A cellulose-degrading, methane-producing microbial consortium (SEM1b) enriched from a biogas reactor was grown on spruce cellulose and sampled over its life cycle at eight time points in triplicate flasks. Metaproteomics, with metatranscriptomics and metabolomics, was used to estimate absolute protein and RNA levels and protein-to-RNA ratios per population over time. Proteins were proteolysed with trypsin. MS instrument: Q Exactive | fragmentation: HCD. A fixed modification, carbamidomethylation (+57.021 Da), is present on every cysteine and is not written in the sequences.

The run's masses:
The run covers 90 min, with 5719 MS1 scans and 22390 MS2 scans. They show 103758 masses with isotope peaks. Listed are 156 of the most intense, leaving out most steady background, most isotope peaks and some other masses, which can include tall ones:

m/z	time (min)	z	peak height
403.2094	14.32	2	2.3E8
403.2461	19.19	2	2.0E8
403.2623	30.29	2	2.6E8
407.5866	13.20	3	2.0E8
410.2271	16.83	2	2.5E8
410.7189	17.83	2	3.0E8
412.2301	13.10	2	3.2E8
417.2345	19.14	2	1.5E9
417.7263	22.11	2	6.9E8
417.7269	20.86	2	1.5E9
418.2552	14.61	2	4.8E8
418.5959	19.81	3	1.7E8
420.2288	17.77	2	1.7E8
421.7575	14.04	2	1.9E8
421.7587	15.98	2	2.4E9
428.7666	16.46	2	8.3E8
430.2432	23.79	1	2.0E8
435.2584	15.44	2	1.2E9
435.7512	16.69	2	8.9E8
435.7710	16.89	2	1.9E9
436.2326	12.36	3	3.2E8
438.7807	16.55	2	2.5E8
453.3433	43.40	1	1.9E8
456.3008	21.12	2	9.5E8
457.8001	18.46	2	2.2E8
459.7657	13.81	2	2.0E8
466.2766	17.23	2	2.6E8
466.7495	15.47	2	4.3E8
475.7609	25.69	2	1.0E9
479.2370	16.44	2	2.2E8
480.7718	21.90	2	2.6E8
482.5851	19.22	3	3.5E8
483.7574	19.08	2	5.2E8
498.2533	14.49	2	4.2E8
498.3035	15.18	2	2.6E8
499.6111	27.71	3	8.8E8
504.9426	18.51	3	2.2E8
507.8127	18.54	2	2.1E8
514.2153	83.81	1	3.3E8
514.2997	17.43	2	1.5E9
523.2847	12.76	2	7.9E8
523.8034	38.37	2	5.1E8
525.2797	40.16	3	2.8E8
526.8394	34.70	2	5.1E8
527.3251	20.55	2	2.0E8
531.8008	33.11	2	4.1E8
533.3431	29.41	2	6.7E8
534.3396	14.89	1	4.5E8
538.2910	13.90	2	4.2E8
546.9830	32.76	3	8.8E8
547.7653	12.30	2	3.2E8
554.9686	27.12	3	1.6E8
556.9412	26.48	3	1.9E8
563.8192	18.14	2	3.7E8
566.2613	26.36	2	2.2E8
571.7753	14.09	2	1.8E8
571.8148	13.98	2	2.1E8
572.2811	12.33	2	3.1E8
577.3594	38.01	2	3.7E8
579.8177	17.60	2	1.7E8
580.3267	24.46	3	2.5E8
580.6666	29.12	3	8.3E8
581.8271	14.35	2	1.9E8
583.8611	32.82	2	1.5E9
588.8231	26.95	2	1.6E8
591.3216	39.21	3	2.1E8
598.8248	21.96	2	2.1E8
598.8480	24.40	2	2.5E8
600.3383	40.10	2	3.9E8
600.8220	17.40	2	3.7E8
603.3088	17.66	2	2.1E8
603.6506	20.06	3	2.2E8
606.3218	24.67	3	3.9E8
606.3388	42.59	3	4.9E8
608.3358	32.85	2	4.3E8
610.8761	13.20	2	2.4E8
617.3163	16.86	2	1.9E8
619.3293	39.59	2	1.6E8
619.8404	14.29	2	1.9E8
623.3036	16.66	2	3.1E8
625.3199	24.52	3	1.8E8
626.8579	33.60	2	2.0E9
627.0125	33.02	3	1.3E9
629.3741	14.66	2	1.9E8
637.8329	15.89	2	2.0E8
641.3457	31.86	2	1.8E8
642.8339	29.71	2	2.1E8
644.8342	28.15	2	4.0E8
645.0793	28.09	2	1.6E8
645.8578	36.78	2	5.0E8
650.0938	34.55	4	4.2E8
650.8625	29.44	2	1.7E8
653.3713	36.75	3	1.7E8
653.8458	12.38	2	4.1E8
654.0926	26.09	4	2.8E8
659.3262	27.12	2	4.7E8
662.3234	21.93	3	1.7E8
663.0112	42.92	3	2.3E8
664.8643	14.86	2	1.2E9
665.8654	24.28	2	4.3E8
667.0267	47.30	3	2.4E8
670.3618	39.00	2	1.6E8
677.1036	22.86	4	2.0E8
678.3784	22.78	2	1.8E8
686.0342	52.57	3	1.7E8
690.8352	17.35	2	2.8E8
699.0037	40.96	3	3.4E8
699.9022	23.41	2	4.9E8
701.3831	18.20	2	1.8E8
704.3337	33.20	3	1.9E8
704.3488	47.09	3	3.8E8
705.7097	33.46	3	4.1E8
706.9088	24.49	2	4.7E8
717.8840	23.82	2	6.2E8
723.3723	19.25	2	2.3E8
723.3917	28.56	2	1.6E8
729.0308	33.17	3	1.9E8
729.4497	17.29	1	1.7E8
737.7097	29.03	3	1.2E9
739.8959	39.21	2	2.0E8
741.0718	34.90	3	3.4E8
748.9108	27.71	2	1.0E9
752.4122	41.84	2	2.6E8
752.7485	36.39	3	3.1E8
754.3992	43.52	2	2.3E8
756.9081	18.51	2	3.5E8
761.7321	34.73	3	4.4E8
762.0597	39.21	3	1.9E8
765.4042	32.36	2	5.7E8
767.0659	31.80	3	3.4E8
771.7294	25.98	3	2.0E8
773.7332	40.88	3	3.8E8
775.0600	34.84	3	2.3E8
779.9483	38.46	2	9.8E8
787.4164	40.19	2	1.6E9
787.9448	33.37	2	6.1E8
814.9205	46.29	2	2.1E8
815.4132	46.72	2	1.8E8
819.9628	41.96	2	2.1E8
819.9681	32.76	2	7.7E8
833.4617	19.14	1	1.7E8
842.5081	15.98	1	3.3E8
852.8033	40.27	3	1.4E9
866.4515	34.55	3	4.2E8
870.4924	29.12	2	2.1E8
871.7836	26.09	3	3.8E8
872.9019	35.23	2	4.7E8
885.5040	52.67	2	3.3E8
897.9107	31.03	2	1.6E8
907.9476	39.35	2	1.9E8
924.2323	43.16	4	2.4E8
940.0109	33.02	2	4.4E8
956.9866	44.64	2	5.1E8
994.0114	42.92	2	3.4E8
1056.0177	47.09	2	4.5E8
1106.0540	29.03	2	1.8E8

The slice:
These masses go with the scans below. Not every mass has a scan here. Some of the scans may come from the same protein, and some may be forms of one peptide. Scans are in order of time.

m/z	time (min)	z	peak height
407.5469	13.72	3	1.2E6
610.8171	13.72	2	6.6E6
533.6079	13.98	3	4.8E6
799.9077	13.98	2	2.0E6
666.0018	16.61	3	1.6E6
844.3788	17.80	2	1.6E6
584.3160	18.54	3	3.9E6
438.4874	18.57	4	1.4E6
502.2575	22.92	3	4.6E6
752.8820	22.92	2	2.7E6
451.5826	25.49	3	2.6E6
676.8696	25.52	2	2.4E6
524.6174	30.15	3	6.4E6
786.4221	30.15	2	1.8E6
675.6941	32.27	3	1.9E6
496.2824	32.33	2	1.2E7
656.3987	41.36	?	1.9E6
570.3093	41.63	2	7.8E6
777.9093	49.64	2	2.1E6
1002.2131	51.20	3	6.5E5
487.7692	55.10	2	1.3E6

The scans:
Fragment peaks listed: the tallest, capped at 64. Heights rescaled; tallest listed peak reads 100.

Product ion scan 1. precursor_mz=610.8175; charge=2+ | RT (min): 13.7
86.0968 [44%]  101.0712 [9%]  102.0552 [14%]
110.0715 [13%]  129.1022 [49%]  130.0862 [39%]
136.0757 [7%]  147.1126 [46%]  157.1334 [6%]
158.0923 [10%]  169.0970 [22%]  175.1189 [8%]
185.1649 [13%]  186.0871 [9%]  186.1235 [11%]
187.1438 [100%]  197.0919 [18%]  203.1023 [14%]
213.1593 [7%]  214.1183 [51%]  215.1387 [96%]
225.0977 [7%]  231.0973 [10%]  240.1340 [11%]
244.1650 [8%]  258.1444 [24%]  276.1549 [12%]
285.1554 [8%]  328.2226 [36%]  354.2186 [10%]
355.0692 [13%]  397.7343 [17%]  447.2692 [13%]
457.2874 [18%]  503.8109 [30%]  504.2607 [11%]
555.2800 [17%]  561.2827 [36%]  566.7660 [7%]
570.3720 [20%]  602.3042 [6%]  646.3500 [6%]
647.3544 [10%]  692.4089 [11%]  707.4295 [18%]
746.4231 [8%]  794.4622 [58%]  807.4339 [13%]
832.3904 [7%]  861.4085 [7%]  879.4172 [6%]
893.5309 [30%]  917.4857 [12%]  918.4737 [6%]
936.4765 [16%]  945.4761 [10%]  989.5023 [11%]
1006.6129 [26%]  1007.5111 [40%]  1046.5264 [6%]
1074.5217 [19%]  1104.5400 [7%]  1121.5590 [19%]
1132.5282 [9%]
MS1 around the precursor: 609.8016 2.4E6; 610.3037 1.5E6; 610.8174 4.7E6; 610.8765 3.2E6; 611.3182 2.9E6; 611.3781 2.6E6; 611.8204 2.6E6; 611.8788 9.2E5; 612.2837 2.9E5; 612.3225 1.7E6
Top candidate: VNAEDRFLEK
ID confidence: high, 99%
Ion assignments: {"b2": 214.1183, "y1-18": 129.1022, "y1": 147.1126, "imm(L/I)": 86.0968, "y8": 1007.5111, "y1-17": 130.0862, "y9^2": 561.2827, "y2-18": 258.1444, "y9": 1121.5590, "b9": 1074.5217, "b2-17": 197.0919, "y7": 936.4765, "imm(E)": 102.0552, "y6": 807.4339, "a8": 917.4857, "y2": 276.1549, "y8-18": 989.5023, "y8^2": 504.2607, "y5": 692.4089, "a2": 186.1235, "b8": 945.4761, "b3": 285.1554, "y9-17": 1104.5400, "b7": 832.3904, "precursor-17^2": 602.3042, "y7-18": 918.4737, "a9": 1046.5264}
Apparently also in the isolation window: TILVSHLGRPK, 2+, precursor 610.88. Ions: b2 215.1387, y2 244.1650, b3 328.2226, y4 457.2874, y5 570.3720, y6 707.4295, y7 794.4622, y8 893.5309, y9 1006.6129

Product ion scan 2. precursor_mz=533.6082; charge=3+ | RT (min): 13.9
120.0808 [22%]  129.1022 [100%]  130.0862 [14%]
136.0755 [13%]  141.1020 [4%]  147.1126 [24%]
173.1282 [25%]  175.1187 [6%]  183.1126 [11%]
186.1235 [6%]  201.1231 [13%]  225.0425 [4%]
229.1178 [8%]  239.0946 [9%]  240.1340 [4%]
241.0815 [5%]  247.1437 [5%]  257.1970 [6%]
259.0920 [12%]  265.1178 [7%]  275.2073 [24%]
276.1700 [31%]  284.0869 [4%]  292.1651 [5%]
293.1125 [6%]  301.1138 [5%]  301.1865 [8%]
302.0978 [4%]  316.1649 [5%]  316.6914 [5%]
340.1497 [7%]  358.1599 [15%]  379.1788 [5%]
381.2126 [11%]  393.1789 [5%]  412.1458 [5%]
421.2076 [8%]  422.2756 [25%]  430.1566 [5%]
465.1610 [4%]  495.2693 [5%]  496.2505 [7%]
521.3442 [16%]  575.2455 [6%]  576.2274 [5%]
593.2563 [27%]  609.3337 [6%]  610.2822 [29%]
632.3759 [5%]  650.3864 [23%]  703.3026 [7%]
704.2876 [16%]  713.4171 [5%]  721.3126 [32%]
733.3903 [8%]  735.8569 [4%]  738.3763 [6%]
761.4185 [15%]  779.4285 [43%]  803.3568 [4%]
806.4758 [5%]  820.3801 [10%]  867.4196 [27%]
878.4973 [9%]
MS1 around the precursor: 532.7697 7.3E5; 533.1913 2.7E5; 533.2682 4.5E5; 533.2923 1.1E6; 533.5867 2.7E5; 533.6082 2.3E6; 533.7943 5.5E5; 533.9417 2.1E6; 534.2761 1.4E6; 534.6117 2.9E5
Top candidate: KYEGDQVEEVFKK
ID confidence: high, 99%
Ion assignments: {"y1-18": 129.1022, "y6": 779.4285, "b6": 721.3126, "int FK": 276.1700, "b5": 593.2563, "y3": 422.2756, "y2": 275.2073, "y1": 147.1126, "y5": 650.3864, "imm(F)": 120.0808, "y4": 521.3442, "b6-17": 704.2876, "int VEE": 358.1599, "y6-18": 761.4185, "y1-17": 130.0862, "int VE-28": 201.1231, "imm(Y)": 136.0755, "int EE": 259.0920, "y6-18^2": 381.2126, "b7": 820.3801, "y7": 878.4973, "int VE": 229.1178, "b3": 421.2076, "int YE-28": 265.1178, "int VEE-18": 340.1497, "b6-18": 703.3026, "b5-18": 575.2455, "y2-18": 257.1970, "int YE": 293.1125, "int GDQ": 301.1138, "b2": 292.1651, "int VF": 247.1437, "y5-18^2": 316.6914, "int EE-18": 241.0815, "b5-17": 576.2274, "y5-18": 632.3759, "int EGDQ": 430.1566, "y8-17^2": 495.2693, "int EGD-18": 284.0869, "b7-17": 803.3568, "int YEGD": 465.1610, "y12^2": 735.8569, "int EGD": 302.0978}

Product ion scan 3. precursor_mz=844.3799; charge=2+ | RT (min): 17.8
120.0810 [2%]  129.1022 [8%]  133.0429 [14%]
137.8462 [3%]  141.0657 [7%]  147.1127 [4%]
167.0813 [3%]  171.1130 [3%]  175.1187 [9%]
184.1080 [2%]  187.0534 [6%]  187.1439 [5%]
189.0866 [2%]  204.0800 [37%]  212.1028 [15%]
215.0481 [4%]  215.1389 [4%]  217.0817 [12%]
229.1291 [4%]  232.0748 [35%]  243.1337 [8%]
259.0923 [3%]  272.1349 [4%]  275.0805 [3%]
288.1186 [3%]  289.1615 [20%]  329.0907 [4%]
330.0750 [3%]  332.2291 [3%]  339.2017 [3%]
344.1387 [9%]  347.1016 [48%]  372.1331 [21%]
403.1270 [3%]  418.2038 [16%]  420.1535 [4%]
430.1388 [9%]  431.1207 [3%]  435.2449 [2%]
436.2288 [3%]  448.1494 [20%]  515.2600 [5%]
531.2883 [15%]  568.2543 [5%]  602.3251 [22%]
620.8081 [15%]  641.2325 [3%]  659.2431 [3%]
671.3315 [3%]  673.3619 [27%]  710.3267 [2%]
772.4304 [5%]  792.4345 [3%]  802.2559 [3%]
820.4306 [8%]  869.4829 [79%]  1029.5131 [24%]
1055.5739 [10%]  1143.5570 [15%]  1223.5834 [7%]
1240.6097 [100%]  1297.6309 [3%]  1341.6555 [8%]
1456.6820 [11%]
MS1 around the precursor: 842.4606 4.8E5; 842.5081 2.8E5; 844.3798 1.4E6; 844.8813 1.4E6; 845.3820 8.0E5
Top candidate: CADTPNCPVAAIENR
ID confidence: high, 99%
Ion assignments: {"y11": 1240.6097, "y8": 869.4829, "b3": 347.1016, "a2": 204.0800, "b2": 232.0748, "y6": 673.3619, "y9": 1029.5131, "y5": 602.3251, "int PNC": 372.1331, "y2": 289.1615, "b4": 448.1494, "y3": 418.2038, "y11^2": 620.8081, "y4": 531.2883, "int PN": 212.1028, "y10": 1143.5570, "a1": 133.0429, "int DT": 217.0817, "y13": 1456.6820, "y1": 175.1187, "b4-18": 430.1388, "y12": 1341.6555, "int IE": 243.1337, "y11-17": 1223.5834, "y7": 772.4304, "y9^2": 515.2600, "int PNCPV": 568.2543, "y2-17": 272.1349, "int IE-28": 215.1389, "a4": 420.1535, "b3-18": 329.0907, "int PVAA": 339.2017, "b6-18": 641.2325, "y12^2": 671.3315, "int NC": 275.0805, "b6": 659.2431, "b7-17": 802.2559, "int VA": 171.1130, "int ADT": 288.1186, "y8^2": 435.2449, "int PN-28": 184.1080, "int DT-28": 189.0866}

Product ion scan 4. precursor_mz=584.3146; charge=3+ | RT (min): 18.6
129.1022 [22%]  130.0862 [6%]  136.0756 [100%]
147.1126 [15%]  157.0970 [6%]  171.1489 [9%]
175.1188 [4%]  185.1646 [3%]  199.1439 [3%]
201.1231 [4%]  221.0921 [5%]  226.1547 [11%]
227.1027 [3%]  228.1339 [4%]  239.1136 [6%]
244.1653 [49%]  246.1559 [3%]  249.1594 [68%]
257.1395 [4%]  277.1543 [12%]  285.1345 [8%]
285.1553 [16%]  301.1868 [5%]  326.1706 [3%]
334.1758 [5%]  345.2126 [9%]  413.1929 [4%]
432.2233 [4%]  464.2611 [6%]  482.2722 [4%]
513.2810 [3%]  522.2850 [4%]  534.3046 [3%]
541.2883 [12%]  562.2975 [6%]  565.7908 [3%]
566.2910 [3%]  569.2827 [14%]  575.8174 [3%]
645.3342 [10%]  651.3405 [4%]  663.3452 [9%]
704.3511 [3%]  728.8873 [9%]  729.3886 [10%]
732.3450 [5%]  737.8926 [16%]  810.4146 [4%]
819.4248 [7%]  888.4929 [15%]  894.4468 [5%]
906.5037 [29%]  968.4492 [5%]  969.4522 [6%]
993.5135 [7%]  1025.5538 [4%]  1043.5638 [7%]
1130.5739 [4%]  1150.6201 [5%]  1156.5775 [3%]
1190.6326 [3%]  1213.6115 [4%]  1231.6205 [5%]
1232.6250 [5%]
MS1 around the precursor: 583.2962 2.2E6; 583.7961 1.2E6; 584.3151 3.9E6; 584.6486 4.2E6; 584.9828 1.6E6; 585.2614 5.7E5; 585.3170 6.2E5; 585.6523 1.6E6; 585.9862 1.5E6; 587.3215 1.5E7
Top candidate: LYGVQFHPEVVHTPK
ID confidence: high, 99%
Ion assignments: {"imm(Y)": 136.0756, "a2": 249.1594, "y2": 244.1653, "y8": 906.5037, "y1-18": 129.1022, "y13^2": 737.8926, "int GVQ": 285.1553, "y1": 147.1126, "y8-18": 888.4929, "b2": 277.1543, "y2-18": 226.1547, "y13-18^2 isotope": 729.3886, "y3": 345.2126, "int VV-28": 171.1489, "int PEVVHT": 663.3452, "y13-18^2": 728.8873, "int FH": 285.1345, "y14^2": 819.4248, "y9": 1043.5638, "y1-17": 130.0862, "y4-18": 464.2611, "int HT": 239.1136, "int GV": 157.0970, "int PEVVH": 562.2975, "b3": 334.1758, "int YG": 221.0921, "int VQ": 228.1339, "int QFH": 413.1929, "int GVQF": 432.2233, "y4": 482.2722, "int FH-28": 257.1395, "y14-18^2": 810.4146, "y11-17^2": 651.3405, "y9-18": 1025.5538, "y9^2": 522.2850, "y10": 1190.6326, "int VV": 199.1439, "int PEV": 326.1706, "y9-18^2": 513.2810, "int PE": 227.1027}

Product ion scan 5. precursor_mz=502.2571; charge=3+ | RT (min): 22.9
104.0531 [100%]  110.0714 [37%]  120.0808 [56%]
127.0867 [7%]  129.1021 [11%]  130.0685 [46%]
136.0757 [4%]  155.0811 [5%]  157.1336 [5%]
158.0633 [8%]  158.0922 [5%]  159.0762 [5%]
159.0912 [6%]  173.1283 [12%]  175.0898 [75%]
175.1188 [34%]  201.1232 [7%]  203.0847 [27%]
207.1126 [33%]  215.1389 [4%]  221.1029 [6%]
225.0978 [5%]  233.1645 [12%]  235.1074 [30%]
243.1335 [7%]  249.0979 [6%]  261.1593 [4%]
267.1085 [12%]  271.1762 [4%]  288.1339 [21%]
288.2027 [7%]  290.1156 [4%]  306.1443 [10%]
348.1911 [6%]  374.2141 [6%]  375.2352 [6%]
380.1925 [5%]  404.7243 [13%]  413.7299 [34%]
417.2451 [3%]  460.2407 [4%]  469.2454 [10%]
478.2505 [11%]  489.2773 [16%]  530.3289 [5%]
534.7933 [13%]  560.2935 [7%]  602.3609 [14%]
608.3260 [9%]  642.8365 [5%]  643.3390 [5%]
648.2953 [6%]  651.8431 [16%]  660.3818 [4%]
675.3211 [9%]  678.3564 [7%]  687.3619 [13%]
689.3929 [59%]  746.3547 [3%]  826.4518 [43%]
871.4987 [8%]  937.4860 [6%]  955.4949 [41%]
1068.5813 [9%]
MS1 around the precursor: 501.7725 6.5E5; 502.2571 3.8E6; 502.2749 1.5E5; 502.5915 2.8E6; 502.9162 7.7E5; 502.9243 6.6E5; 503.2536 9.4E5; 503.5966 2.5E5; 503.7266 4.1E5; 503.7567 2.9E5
Top candidate: MASFIEHSINSIR
ID confidence: high, 99%
Ion assignments: {"imm(M)": 104.0531, "a2": 175.0898, "y6": 689.3929, "imm(F)": 120.0808, "y7": 826.4518, "y8": 955.4949, "imm(H)": 110.0714, "y1": 175.1188, "y7^2": 413.7299, "int SF-28": 207.1126, "int SF": 235.1074, "b2": 203.0847, "int ASF-18": 288.1339, "y4": 489.2773, "y11^2": 651.8431, "y5": 602.3609, "y7-18^2": 404.7243, "y12^2": 687.3619, "y9^2": 534.7933, "int SI-28": 173.1283, "int FI-28": 233.1645, "int EH": 267.1085, "y8^2": 478.2505, "int ASF": 306.1443, "y8-18^2": 469.2454, "y10^2": 608.3260, "y9": 1068.5813, "y2": 288.2027, "int SI": 201.1232, "int IE": 243.1335, "y12-18^2": 678.3564, "int SFI": 348.1911, "y8-18": 937.4860, "int EH-18": 249.0979, "y3": 375.2352, "int HS": 225.0978, "y1-17": 158.0922, "int AS": 159.0762, "y11-18^2 isotope": 643.3390, "y11-18^2": 642.8365, "int IEH": 380.1925, "b3": 290.1156, "int IE-28": 215.1389, "int FI": 261.1593, "y2-17": 271.1762}

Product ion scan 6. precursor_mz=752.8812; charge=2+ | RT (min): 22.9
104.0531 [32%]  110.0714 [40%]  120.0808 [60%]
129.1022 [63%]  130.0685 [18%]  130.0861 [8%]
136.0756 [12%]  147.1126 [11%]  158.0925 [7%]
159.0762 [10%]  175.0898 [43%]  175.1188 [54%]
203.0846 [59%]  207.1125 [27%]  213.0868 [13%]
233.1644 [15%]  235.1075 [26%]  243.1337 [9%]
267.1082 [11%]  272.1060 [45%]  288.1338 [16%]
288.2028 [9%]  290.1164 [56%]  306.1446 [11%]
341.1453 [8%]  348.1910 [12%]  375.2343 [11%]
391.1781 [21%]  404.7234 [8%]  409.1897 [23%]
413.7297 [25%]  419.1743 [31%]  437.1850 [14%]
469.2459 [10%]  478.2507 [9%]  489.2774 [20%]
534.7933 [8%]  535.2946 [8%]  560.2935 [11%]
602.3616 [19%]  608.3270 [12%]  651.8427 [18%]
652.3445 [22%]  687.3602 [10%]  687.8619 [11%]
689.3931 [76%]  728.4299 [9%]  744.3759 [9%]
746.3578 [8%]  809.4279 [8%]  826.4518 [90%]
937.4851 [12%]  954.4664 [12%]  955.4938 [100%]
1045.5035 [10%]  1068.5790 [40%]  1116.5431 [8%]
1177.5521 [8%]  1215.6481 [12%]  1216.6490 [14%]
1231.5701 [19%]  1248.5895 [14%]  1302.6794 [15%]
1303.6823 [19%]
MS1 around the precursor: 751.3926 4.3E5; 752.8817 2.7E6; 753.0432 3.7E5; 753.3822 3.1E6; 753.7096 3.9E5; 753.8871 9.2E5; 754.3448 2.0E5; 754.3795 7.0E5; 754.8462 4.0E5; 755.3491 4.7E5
The same neutral mass as scan 5, in a different charge state and at about the same time. The peaks in common include scan 5's y7^2, y8, y8^2, y9, y9^2, y10^2, y11^2 and y12^2.
Top candidate: MASFIEHSINSIR
ID confidence: high, 99%
Ion assignments: {"y8": 955.4938, "y7": 826.4518, "y6": 689.3931, "imm(F)": 120.0808, "b2": 203.0846, "b3": 290.1164, "y1": 175.1188, "b3-18": 272.1060, "a2": 175.0898, "y9": 1068.5790, "imm(H)": 110.0714, "imm(M)": 104.0531, "b4-18": 419.1743, "int SF-28": 207.1125, "int SF": 235.1075, "y7^2": 413.7297, "a4": 409.1897, "y11^2 isotope": 652.3445, "y4": 489.2774, "y11 isotope": 1303.6823, "y5": 602.3616, "y11^2": 651.8427, "int ASF-18": 288.1338, "y11": 1302.6794, "b4": 437.1850, "y10 isotope": 1216.6490, "int SFI": 348.1910, "y10": 1215.6481, "y8-18": 937.4851, "y10^2": 608.3270, "y12^2 isotope": 687.8619, "int EH": 267.1082, "y3": 375.2343, "int ASF": 306.1446, "int AS": 159.0762, "y12^2": 687.3602, "y8-18^2": 469.2459, "y8^2": 478.2507, "int IE": 243.1337, "y2": 288.2028, "y7-17": 809.4279, "y9^2 isotope": 535.2946, "y9^2": 534.7933, "y7-18^2": 404.7234, "y1-17": 158.0925}

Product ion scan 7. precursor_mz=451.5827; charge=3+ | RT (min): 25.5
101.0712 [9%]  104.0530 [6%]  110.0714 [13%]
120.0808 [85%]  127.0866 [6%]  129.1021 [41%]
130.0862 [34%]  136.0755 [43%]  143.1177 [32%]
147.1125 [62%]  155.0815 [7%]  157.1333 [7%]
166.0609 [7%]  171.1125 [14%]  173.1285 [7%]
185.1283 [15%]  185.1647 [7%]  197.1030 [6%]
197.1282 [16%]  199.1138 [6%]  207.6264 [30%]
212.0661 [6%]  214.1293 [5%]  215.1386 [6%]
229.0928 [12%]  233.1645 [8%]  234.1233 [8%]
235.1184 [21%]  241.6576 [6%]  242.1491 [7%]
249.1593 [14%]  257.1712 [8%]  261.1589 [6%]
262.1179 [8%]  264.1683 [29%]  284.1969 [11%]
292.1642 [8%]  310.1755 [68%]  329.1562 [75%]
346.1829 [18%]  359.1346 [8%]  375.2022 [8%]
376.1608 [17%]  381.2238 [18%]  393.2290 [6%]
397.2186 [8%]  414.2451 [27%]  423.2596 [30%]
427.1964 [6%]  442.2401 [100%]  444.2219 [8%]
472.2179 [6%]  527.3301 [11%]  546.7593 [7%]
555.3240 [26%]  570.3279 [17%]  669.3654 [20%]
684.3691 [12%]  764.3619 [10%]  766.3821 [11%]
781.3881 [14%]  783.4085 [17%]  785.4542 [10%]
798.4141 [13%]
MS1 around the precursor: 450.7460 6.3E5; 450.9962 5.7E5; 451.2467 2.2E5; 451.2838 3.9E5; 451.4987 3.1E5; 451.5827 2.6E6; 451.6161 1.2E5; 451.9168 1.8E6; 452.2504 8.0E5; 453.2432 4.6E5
Top candidate: GRDILNNFLYK
ID confidence: high, 99%
Ion assignments: {"b4": 442.2401, "imm(F)": 120.0808, "b3": 329.1562, "y2": 310.1755, "y1": 147.1125, "imm(Y)": 136.0755, "y1-18": 129.1021, "y1-17": 130.0862, "y3": 423.2596, "a4": 414.2451, "b5": 555.3240, "b6": 669.3654, "int NNF": 376.1608, "y4": 570.3279, "b7": 783.4085, "y6-17": 781.3881, "y6": 798.4141, "int NN": 229.0928, "y5": 684.3691, "a5": 527.3301, "b7-17": 766.3821, "y2-18": 292.1642, "int NF-28": 234.1233, "int NF": 262.1179, "int FL-28": 233.1645, "int NFL": 375.2022, "int FL": 261.1589, "b2-17": 197.1030, "b2": 214.1293}

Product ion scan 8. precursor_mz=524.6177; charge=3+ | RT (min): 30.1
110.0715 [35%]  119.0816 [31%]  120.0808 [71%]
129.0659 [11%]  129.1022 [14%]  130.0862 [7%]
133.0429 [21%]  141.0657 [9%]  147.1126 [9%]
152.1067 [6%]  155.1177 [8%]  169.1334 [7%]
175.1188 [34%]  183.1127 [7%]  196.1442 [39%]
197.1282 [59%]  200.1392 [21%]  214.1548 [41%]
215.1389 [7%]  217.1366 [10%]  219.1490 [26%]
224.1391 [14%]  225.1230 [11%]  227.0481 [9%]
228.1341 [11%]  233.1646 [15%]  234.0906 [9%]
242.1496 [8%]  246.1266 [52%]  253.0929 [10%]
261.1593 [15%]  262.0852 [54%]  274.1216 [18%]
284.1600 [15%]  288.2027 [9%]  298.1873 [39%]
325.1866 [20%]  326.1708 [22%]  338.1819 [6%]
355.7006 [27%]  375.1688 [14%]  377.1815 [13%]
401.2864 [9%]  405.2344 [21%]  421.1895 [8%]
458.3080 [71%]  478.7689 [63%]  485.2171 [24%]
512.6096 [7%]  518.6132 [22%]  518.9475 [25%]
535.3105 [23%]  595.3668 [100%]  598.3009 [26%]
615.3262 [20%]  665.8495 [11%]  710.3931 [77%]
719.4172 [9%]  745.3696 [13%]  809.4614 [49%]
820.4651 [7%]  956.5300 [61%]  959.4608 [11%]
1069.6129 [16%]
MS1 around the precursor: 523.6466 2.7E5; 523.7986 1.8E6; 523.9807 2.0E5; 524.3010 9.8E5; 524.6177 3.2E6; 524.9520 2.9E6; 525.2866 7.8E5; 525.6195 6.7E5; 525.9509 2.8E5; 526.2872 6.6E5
Top candidate: QLTCIFVDHGLLR
ID confidence: high, 99%
Ion assignments: {"y5": 595.3668, "y6": 710.3931, "imm(F)": 120.0808, "y4": 458.3080, "y8^2": 478.7689, "y8": 956.5300, "int LT-18": 197.1282, "int TC": 262.0852, "int CI-28": 246.1266, "y7": 809.4614, "a2": 214.1548, "y5^2": 298.1873, "imm(H)": 110.0715, "y1": 175.1188, "y6^2": 355.7006, "b5-18": 598.3009, "precursor-18^3 isotope": 518.9475, "b4-18": 485.2171, "y9^2": 535.3105, "precursor-18^3": 518.6132, "b3-17": 326.1708, "imm(C(cam))": 133.0429, "y7^2": 405.2344, "b3-18": 325.1866, "y10^2": 615.3262, "int CI": 274.1216, "y9": 1069.6129, "int IF": 261.1593, "int IF-28": 233.1646, "b2-18": 224.1391, "int LTC": 375.1688, "b6-18": 745.3696, "b2-17": 225.1230, "b8-18": 959.4608, "y11^2": 665.8495, "int DH": 253.0929, "y2": 288.2027, "y3": 401.2864, "int TC-28": 234.0906, "b2": 242.1496, "int CIF": 421.1895, "int LT": 215.1389}

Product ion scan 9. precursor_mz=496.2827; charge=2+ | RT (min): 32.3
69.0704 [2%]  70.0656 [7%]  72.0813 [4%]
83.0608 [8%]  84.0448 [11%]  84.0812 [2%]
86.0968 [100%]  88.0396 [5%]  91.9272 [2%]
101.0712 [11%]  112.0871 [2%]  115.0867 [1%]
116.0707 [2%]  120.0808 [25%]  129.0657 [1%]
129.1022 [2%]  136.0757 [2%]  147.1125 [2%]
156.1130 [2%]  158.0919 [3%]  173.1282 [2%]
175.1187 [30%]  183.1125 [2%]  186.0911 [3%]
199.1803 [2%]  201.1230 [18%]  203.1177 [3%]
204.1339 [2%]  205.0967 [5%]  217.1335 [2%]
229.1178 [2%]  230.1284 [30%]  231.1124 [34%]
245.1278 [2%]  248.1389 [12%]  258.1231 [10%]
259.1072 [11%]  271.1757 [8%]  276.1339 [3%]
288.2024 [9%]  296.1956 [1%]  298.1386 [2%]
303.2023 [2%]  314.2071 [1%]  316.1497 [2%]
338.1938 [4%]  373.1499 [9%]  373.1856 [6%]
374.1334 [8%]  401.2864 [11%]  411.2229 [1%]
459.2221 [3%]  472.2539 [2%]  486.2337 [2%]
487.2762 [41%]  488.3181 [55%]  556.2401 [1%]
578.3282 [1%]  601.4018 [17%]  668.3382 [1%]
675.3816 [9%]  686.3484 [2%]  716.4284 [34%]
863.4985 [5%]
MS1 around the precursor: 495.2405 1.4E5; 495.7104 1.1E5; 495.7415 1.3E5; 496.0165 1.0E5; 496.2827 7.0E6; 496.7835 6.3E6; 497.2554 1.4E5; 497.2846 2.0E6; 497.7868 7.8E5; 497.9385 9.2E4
Top candidate: QFDISLIR
ID confidence: high, 99%
Ion assignments: {"imm(L/I)": 86.0968, "y4": 488.3181, "precursor-18^2": 487.2762, "y6": 716.4284, "y1": 175.1187, "imm(F)": 120.0808, "int IS": 201.1230, "y5": 601.4018, "a2": 248.1389, "y3": 401.2864, "b2-17": 259.1072, "imm(Q-17)": 84.0448, "a1": 101.0712, "b2-18": 258.1231, "b3-18": 373.1499, "y2": 288.2024, "y2-17": 271.1757, "b3-17": 374.1334, "imm(D)": 88.0396, "y7": 863.4985, "y1-17": 158.0919, "b2": 276.1339, "int DIS-18": 298.1386, "int DI": 229.1178, "int IS-28": 173.1282, "int DIS": 316.1497, "b4-18": 486.2337, "b6-18": 686.3484, "imm(R-17)": 112.0871, "int IS-18": 183.1125, "int ISL-18": 296.1956, "int ISL": 314.2071}

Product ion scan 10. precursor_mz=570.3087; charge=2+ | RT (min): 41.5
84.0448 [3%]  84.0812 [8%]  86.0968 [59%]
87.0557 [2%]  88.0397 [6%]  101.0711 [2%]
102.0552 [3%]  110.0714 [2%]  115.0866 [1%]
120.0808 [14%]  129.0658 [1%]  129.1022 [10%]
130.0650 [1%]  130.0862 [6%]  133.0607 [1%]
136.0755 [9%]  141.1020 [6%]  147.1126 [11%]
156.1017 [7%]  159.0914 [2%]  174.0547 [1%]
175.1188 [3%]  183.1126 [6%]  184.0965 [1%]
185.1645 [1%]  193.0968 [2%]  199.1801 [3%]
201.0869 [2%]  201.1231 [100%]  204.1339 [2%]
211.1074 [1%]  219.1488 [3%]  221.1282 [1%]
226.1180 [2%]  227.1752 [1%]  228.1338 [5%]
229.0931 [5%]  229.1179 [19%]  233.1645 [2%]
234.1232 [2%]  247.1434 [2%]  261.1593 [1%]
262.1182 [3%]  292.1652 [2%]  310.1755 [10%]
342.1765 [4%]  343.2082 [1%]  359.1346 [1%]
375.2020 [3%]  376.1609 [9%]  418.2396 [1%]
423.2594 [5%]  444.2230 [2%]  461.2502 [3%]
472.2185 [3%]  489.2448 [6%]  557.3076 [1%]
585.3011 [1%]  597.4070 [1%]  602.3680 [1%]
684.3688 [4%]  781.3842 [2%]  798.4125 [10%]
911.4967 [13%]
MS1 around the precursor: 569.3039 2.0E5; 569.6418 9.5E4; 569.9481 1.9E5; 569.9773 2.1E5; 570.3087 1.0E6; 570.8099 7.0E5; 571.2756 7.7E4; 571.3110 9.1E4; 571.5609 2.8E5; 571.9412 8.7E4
Relative to scan 7, this peptide measures about 213.12 Da lighter. The peaks in common include scan 7's y1, y2, y3, y5 and y6. Moved by the same mass: that scan's b4 to 229.1179 (b2 here).
Top candidate: DILNNFLYK
ID confidence: fairly high, 90%
Ion assignments: {"a2": 201.1231, "imm(L/I)": 86.0968, "b2": 229.1179, "imm(F)": 120.0808, "y7": 911.4967, "y1": 147.1126, "y2": 310.1755, "y6": 798.4125, "y1-18": 129.1022, "imm(Y)": 136.0755, "int NNF": 376.1609, "imm(K-17)": 84.0812, "y1-17": 130.0862, "a1": 88.0397, "int LNNF": 489.2448, "y3": 423.2594, "int NN": 229.0931, "int LN": 228.1338, "y5": 684.3688, "int LNN": 342.1765, "int NFL": 375.2020, "int IL-28": 199.1801, "int NF": 262.1182, "int NF-28": 234.1232, "imm(N)": 87.0557, "y6-17": 781.3842, "int FL-28": 233.1645, "y2-18": 292.1652, "b2-18": 211.1074, "int FL": 261.1593, "int IL": 227.1752}

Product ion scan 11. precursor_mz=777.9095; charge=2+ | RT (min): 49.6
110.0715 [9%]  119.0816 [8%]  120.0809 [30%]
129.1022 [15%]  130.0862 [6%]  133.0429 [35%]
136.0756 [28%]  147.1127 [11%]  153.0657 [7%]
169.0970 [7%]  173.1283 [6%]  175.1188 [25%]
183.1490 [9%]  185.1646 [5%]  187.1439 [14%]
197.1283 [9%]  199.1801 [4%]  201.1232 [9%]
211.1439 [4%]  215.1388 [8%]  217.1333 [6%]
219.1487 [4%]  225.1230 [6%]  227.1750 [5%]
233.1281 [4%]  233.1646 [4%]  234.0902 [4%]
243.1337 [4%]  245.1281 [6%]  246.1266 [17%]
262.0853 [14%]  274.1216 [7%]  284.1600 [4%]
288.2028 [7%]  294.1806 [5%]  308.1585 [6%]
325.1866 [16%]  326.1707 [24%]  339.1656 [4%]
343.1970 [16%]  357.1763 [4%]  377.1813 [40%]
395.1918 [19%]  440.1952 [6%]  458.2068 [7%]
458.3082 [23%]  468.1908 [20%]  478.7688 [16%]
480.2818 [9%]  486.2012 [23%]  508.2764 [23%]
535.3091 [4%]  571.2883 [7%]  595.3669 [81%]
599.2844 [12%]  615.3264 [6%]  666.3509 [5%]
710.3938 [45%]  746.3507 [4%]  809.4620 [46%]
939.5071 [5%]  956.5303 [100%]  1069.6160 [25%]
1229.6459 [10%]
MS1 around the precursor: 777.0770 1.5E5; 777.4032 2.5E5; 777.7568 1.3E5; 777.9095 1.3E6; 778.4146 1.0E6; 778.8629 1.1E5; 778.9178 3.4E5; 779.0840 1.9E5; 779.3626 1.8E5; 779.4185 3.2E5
Compared with scan 8, the neutral mass is about 17.03 Da lighter. Shared peaks include scan 8's y5, y6, y7, y8, y8^2, y9, y9^2 and y10^2. Moved by the same mass: scan 8's b2 to 225.1230.
Top candidate: [Gln->pyro-Glu]-QLTCIFVDHGLLR
ID confidence: high, 99%
Ion assignments: {"y8": 956.5303, "y5": 595.3669, "y7": 809.4620, "y6": 710.3938, "imm(C(cam))": 133.0429, "imm(F)": 120.0809, "y1": 175.1188, "y9": 1069.6160, "b3": 326.1707, "y4": 458.3082, "b4": 486.2012, "b4-18": 468.1908, "int CI-28": 246.1266, "y8^2": 478.7688, "int LT-28": 187.1439, "int TC": 262.0853, "b5": 599.2844, "y10": 1229.6459, "a2": 197.1283, "imm(H)": 110.0715, "int LT": 215.1388, "a5": 571.2883, "y2": 288.2028, "int CI": 274.1216, "a4": 458.2068, "b2": 225.1230, "b3-18": 308.1585, "y10^2": 615.3264, "y8-17": 939.5071, "int LL": 227.1750, "int LL-28": 199.1801, "y9^2": 535.3091, "b6": 746.3507, "int TC-28": 234.0902}

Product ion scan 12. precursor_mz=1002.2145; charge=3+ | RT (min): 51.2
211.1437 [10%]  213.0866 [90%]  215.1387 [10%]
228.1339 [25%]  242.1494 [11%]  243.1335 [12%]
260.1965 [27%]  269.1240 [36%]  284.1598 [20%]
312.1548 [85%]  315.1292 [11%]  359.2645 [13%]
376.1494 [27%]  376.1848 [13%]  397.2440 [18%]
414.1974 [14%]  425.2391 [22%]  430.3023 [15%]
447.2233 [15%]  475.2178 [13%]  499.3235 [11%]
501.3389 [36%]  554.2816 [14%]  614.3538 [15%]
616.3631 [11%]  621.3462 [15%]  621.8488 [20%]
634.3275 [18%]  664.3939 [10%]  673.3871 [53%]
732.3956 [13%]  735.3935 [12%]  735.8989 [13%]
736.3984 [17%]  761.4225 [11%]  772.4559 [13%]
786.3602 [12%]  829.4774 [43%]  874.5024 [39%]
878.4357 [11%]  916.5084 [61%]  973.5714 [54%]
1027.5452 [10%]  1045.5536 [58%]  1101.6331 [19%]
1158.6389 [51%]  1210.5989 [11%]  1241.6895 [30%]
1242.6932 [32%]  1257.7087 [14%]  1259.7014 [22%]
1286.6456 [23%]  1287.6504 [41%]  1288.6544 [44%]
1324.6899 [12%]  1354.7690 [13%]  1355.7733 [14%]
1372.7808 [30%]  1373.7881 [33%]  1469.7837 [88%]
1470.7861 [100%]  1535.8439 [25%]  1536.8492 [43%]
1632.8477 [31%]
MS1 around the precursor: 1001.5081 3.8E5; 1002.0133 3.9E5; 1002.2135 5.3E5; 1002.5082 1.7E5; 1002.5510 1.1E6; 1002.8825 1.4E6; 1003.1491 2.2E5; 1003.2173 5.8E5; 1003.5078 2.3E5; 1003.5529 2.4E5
Top candidate: KIGTVDFLVQGTIYPDVIESGVGDAAVIK
ID confidence: high, 99%
Ion assignments: {"y15 isotope": 1470.7861, "int PD": 213.0866, "y15": 1469.7837, "int PDV": 312.1548, "y10": 916.5084, "y11": 1045.5536, "b9": 973.5714, "y7": 673.3871, "y9": 829.4774, "b14 isotope": 1536.8492, "b8": 874.5024, "y5": 501.3389, "b13 isotope": 1373.7881, "b12-18 isotope": 1242.6932, "y16": 1632.8477, "b13": 1372.7808, "b12-18": 1241.6895, "y2": 260.1965, "int YPD": 376.1494, "int VQ": 228.1339, "b14": 1535.8439, "b12": 1259.7014, "int PDVI": 425.2391, "b12-18^2 isotope": 621.8488, "b10": 1101.6331, "y15^2 2nd isotope": 736.3984, "y4": 430.3023, "b6": 614.3538, "b12-18^2": 621.3462, "b13-18 isotope": 1355.7733, "int PDVIE": 554.2816, "y13": 1257.7087, "y8": 772.4559, "int YPDV": 475.2178, "y3": 359.2645, "b13-18": 1354.7690, "int DFL": 376.1848, "y15^2 isotope": 735.8989, "y15^2": 735.3935, "int IE": 243.1335, "b7": 761.4225, "int GDAA": 315.1292, "y6": 616.3631, "b5": 499.3235, "int AAV": 242.1494, "int TI": 215.1387, "y11-18": 1027.5452}

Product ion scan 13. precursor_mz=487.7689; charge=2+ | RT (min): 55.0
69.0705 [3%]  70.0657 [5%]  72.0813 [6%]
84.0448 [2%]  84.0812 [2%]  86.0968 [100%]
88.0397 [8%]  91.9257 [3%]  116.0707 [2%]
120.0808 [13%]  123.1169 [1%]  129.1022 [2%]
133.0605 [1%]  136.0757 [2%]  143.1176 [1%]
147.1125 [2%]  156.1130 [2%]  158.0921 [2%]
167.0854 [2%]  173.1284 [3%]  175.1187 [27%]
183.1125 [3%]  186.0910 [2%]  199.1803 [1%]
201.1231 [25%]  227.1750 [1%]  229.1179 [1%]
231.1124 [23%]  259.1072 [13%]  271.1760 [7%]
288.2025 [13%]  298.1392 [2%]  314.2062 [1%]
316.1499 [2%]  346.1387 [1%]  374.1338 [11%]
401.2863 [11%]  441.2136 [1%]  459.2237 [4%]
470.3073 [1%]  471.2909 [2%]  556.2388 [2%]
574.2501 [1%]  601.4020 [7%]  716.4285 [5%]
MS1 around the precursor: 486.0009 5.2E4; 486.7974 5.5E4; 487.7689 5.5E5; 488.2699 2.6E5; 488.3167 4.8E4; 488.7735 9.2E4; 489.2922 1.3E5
Against scan 9, this peptide measures about 17.03 Da lighter. Shared peaks include that scan's y1, y2, y3, y5 and y6. Shifted by that mass: that scan's b2 to 259.1072.
Top candidate: [Gln->pyro-Glu]-QFDISLIR
ID confidence: high, 99%
Ion assignments: {"imm(L/I)": 86.0968, "y1": 175.1187, "int IS": 201.1231, "a2": 231.1124, "imm(F)": 120.0808, "y2": 288.2025, "b2": 259.1072, "b3": 374.1338, "y3": 401.2863, "imm(D)": 88.0397, "y5": 601.4020, "y2-17": 271.1760, "y6": 716.4285, "int IS-18": 183.1125, "int IS-28": 173.1284, "a1": 84.0448, "y1-17": 158.0921, "y4-17": 471.2909, "int DIS-18": 298.1392, "b5-18": 556.2388, "int DIS": 316.1499, "y4-18": 470.3073, "b5": 574.2501, "int DI": 229.1179, "a3": 346.1387, "int LI-28": 199.1803, "int ISL": 314.2062, "int LI": 227.1750}

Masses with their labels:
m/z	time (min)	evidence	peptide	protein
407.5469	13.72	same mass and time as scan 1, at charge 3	VNAEDRFLEK	guaA
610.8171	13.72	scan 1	VNAEDRFLEK	guaA
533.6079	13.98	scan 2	KYEGDQVEEVFKK	guaA
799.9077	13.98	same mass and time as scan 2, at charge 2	KYEGDQVEEVFKK	guaA
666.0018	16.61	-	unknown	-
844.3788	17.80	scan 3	CADTPNCPVAAIENR	guaA
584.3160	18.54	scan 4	LYGVQFHPEVVHTPK	guaA
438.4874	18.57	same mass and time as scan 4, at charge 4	LYGVQFHPEVVHTPK	guaA
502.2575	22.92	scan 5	MASFIEHSINSIR	guaA
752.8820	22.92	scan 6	MASFIEHSINSIR	guaA
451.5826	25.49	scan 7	GRDILNNFLYK	guaA
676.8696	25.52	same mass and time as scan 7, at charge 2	GRDILNNFLYK	guaA
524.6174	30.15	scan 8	QLTCIFVDHGLLR	guaA
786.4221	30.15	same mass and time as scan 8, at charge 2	QLTCIFVDHGLLR	guaA
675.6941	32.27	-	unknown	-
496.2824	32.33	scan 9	QFDISLIR	guaA
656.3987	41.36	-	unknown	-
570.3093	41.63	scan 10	DILNNFLYK	guaA
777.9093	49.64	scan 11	[Gln->pyro-Glu]-QLTCIFVDHGLLR	guaA
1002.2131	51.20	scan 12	KIGTVDFLVQGTIYPDVIESGVGDAAVIK	guaA
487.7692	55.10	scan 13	[Gln->pyro-Glu]-QFDISLIR	guaA

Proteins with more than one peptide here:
- Scans 1, 2, 3, 4, 5, 6, 7, 8, 9, 10, 11, 12 and 13: 10 peptides of GMP synthase [glutamine-hydrolyzing] (guaA, A3DCD4, Acetivibrio thermocellus). These scans cover residues 145-159, 163-188, 198-210, 242-285 and 313-341 of its 511 residues.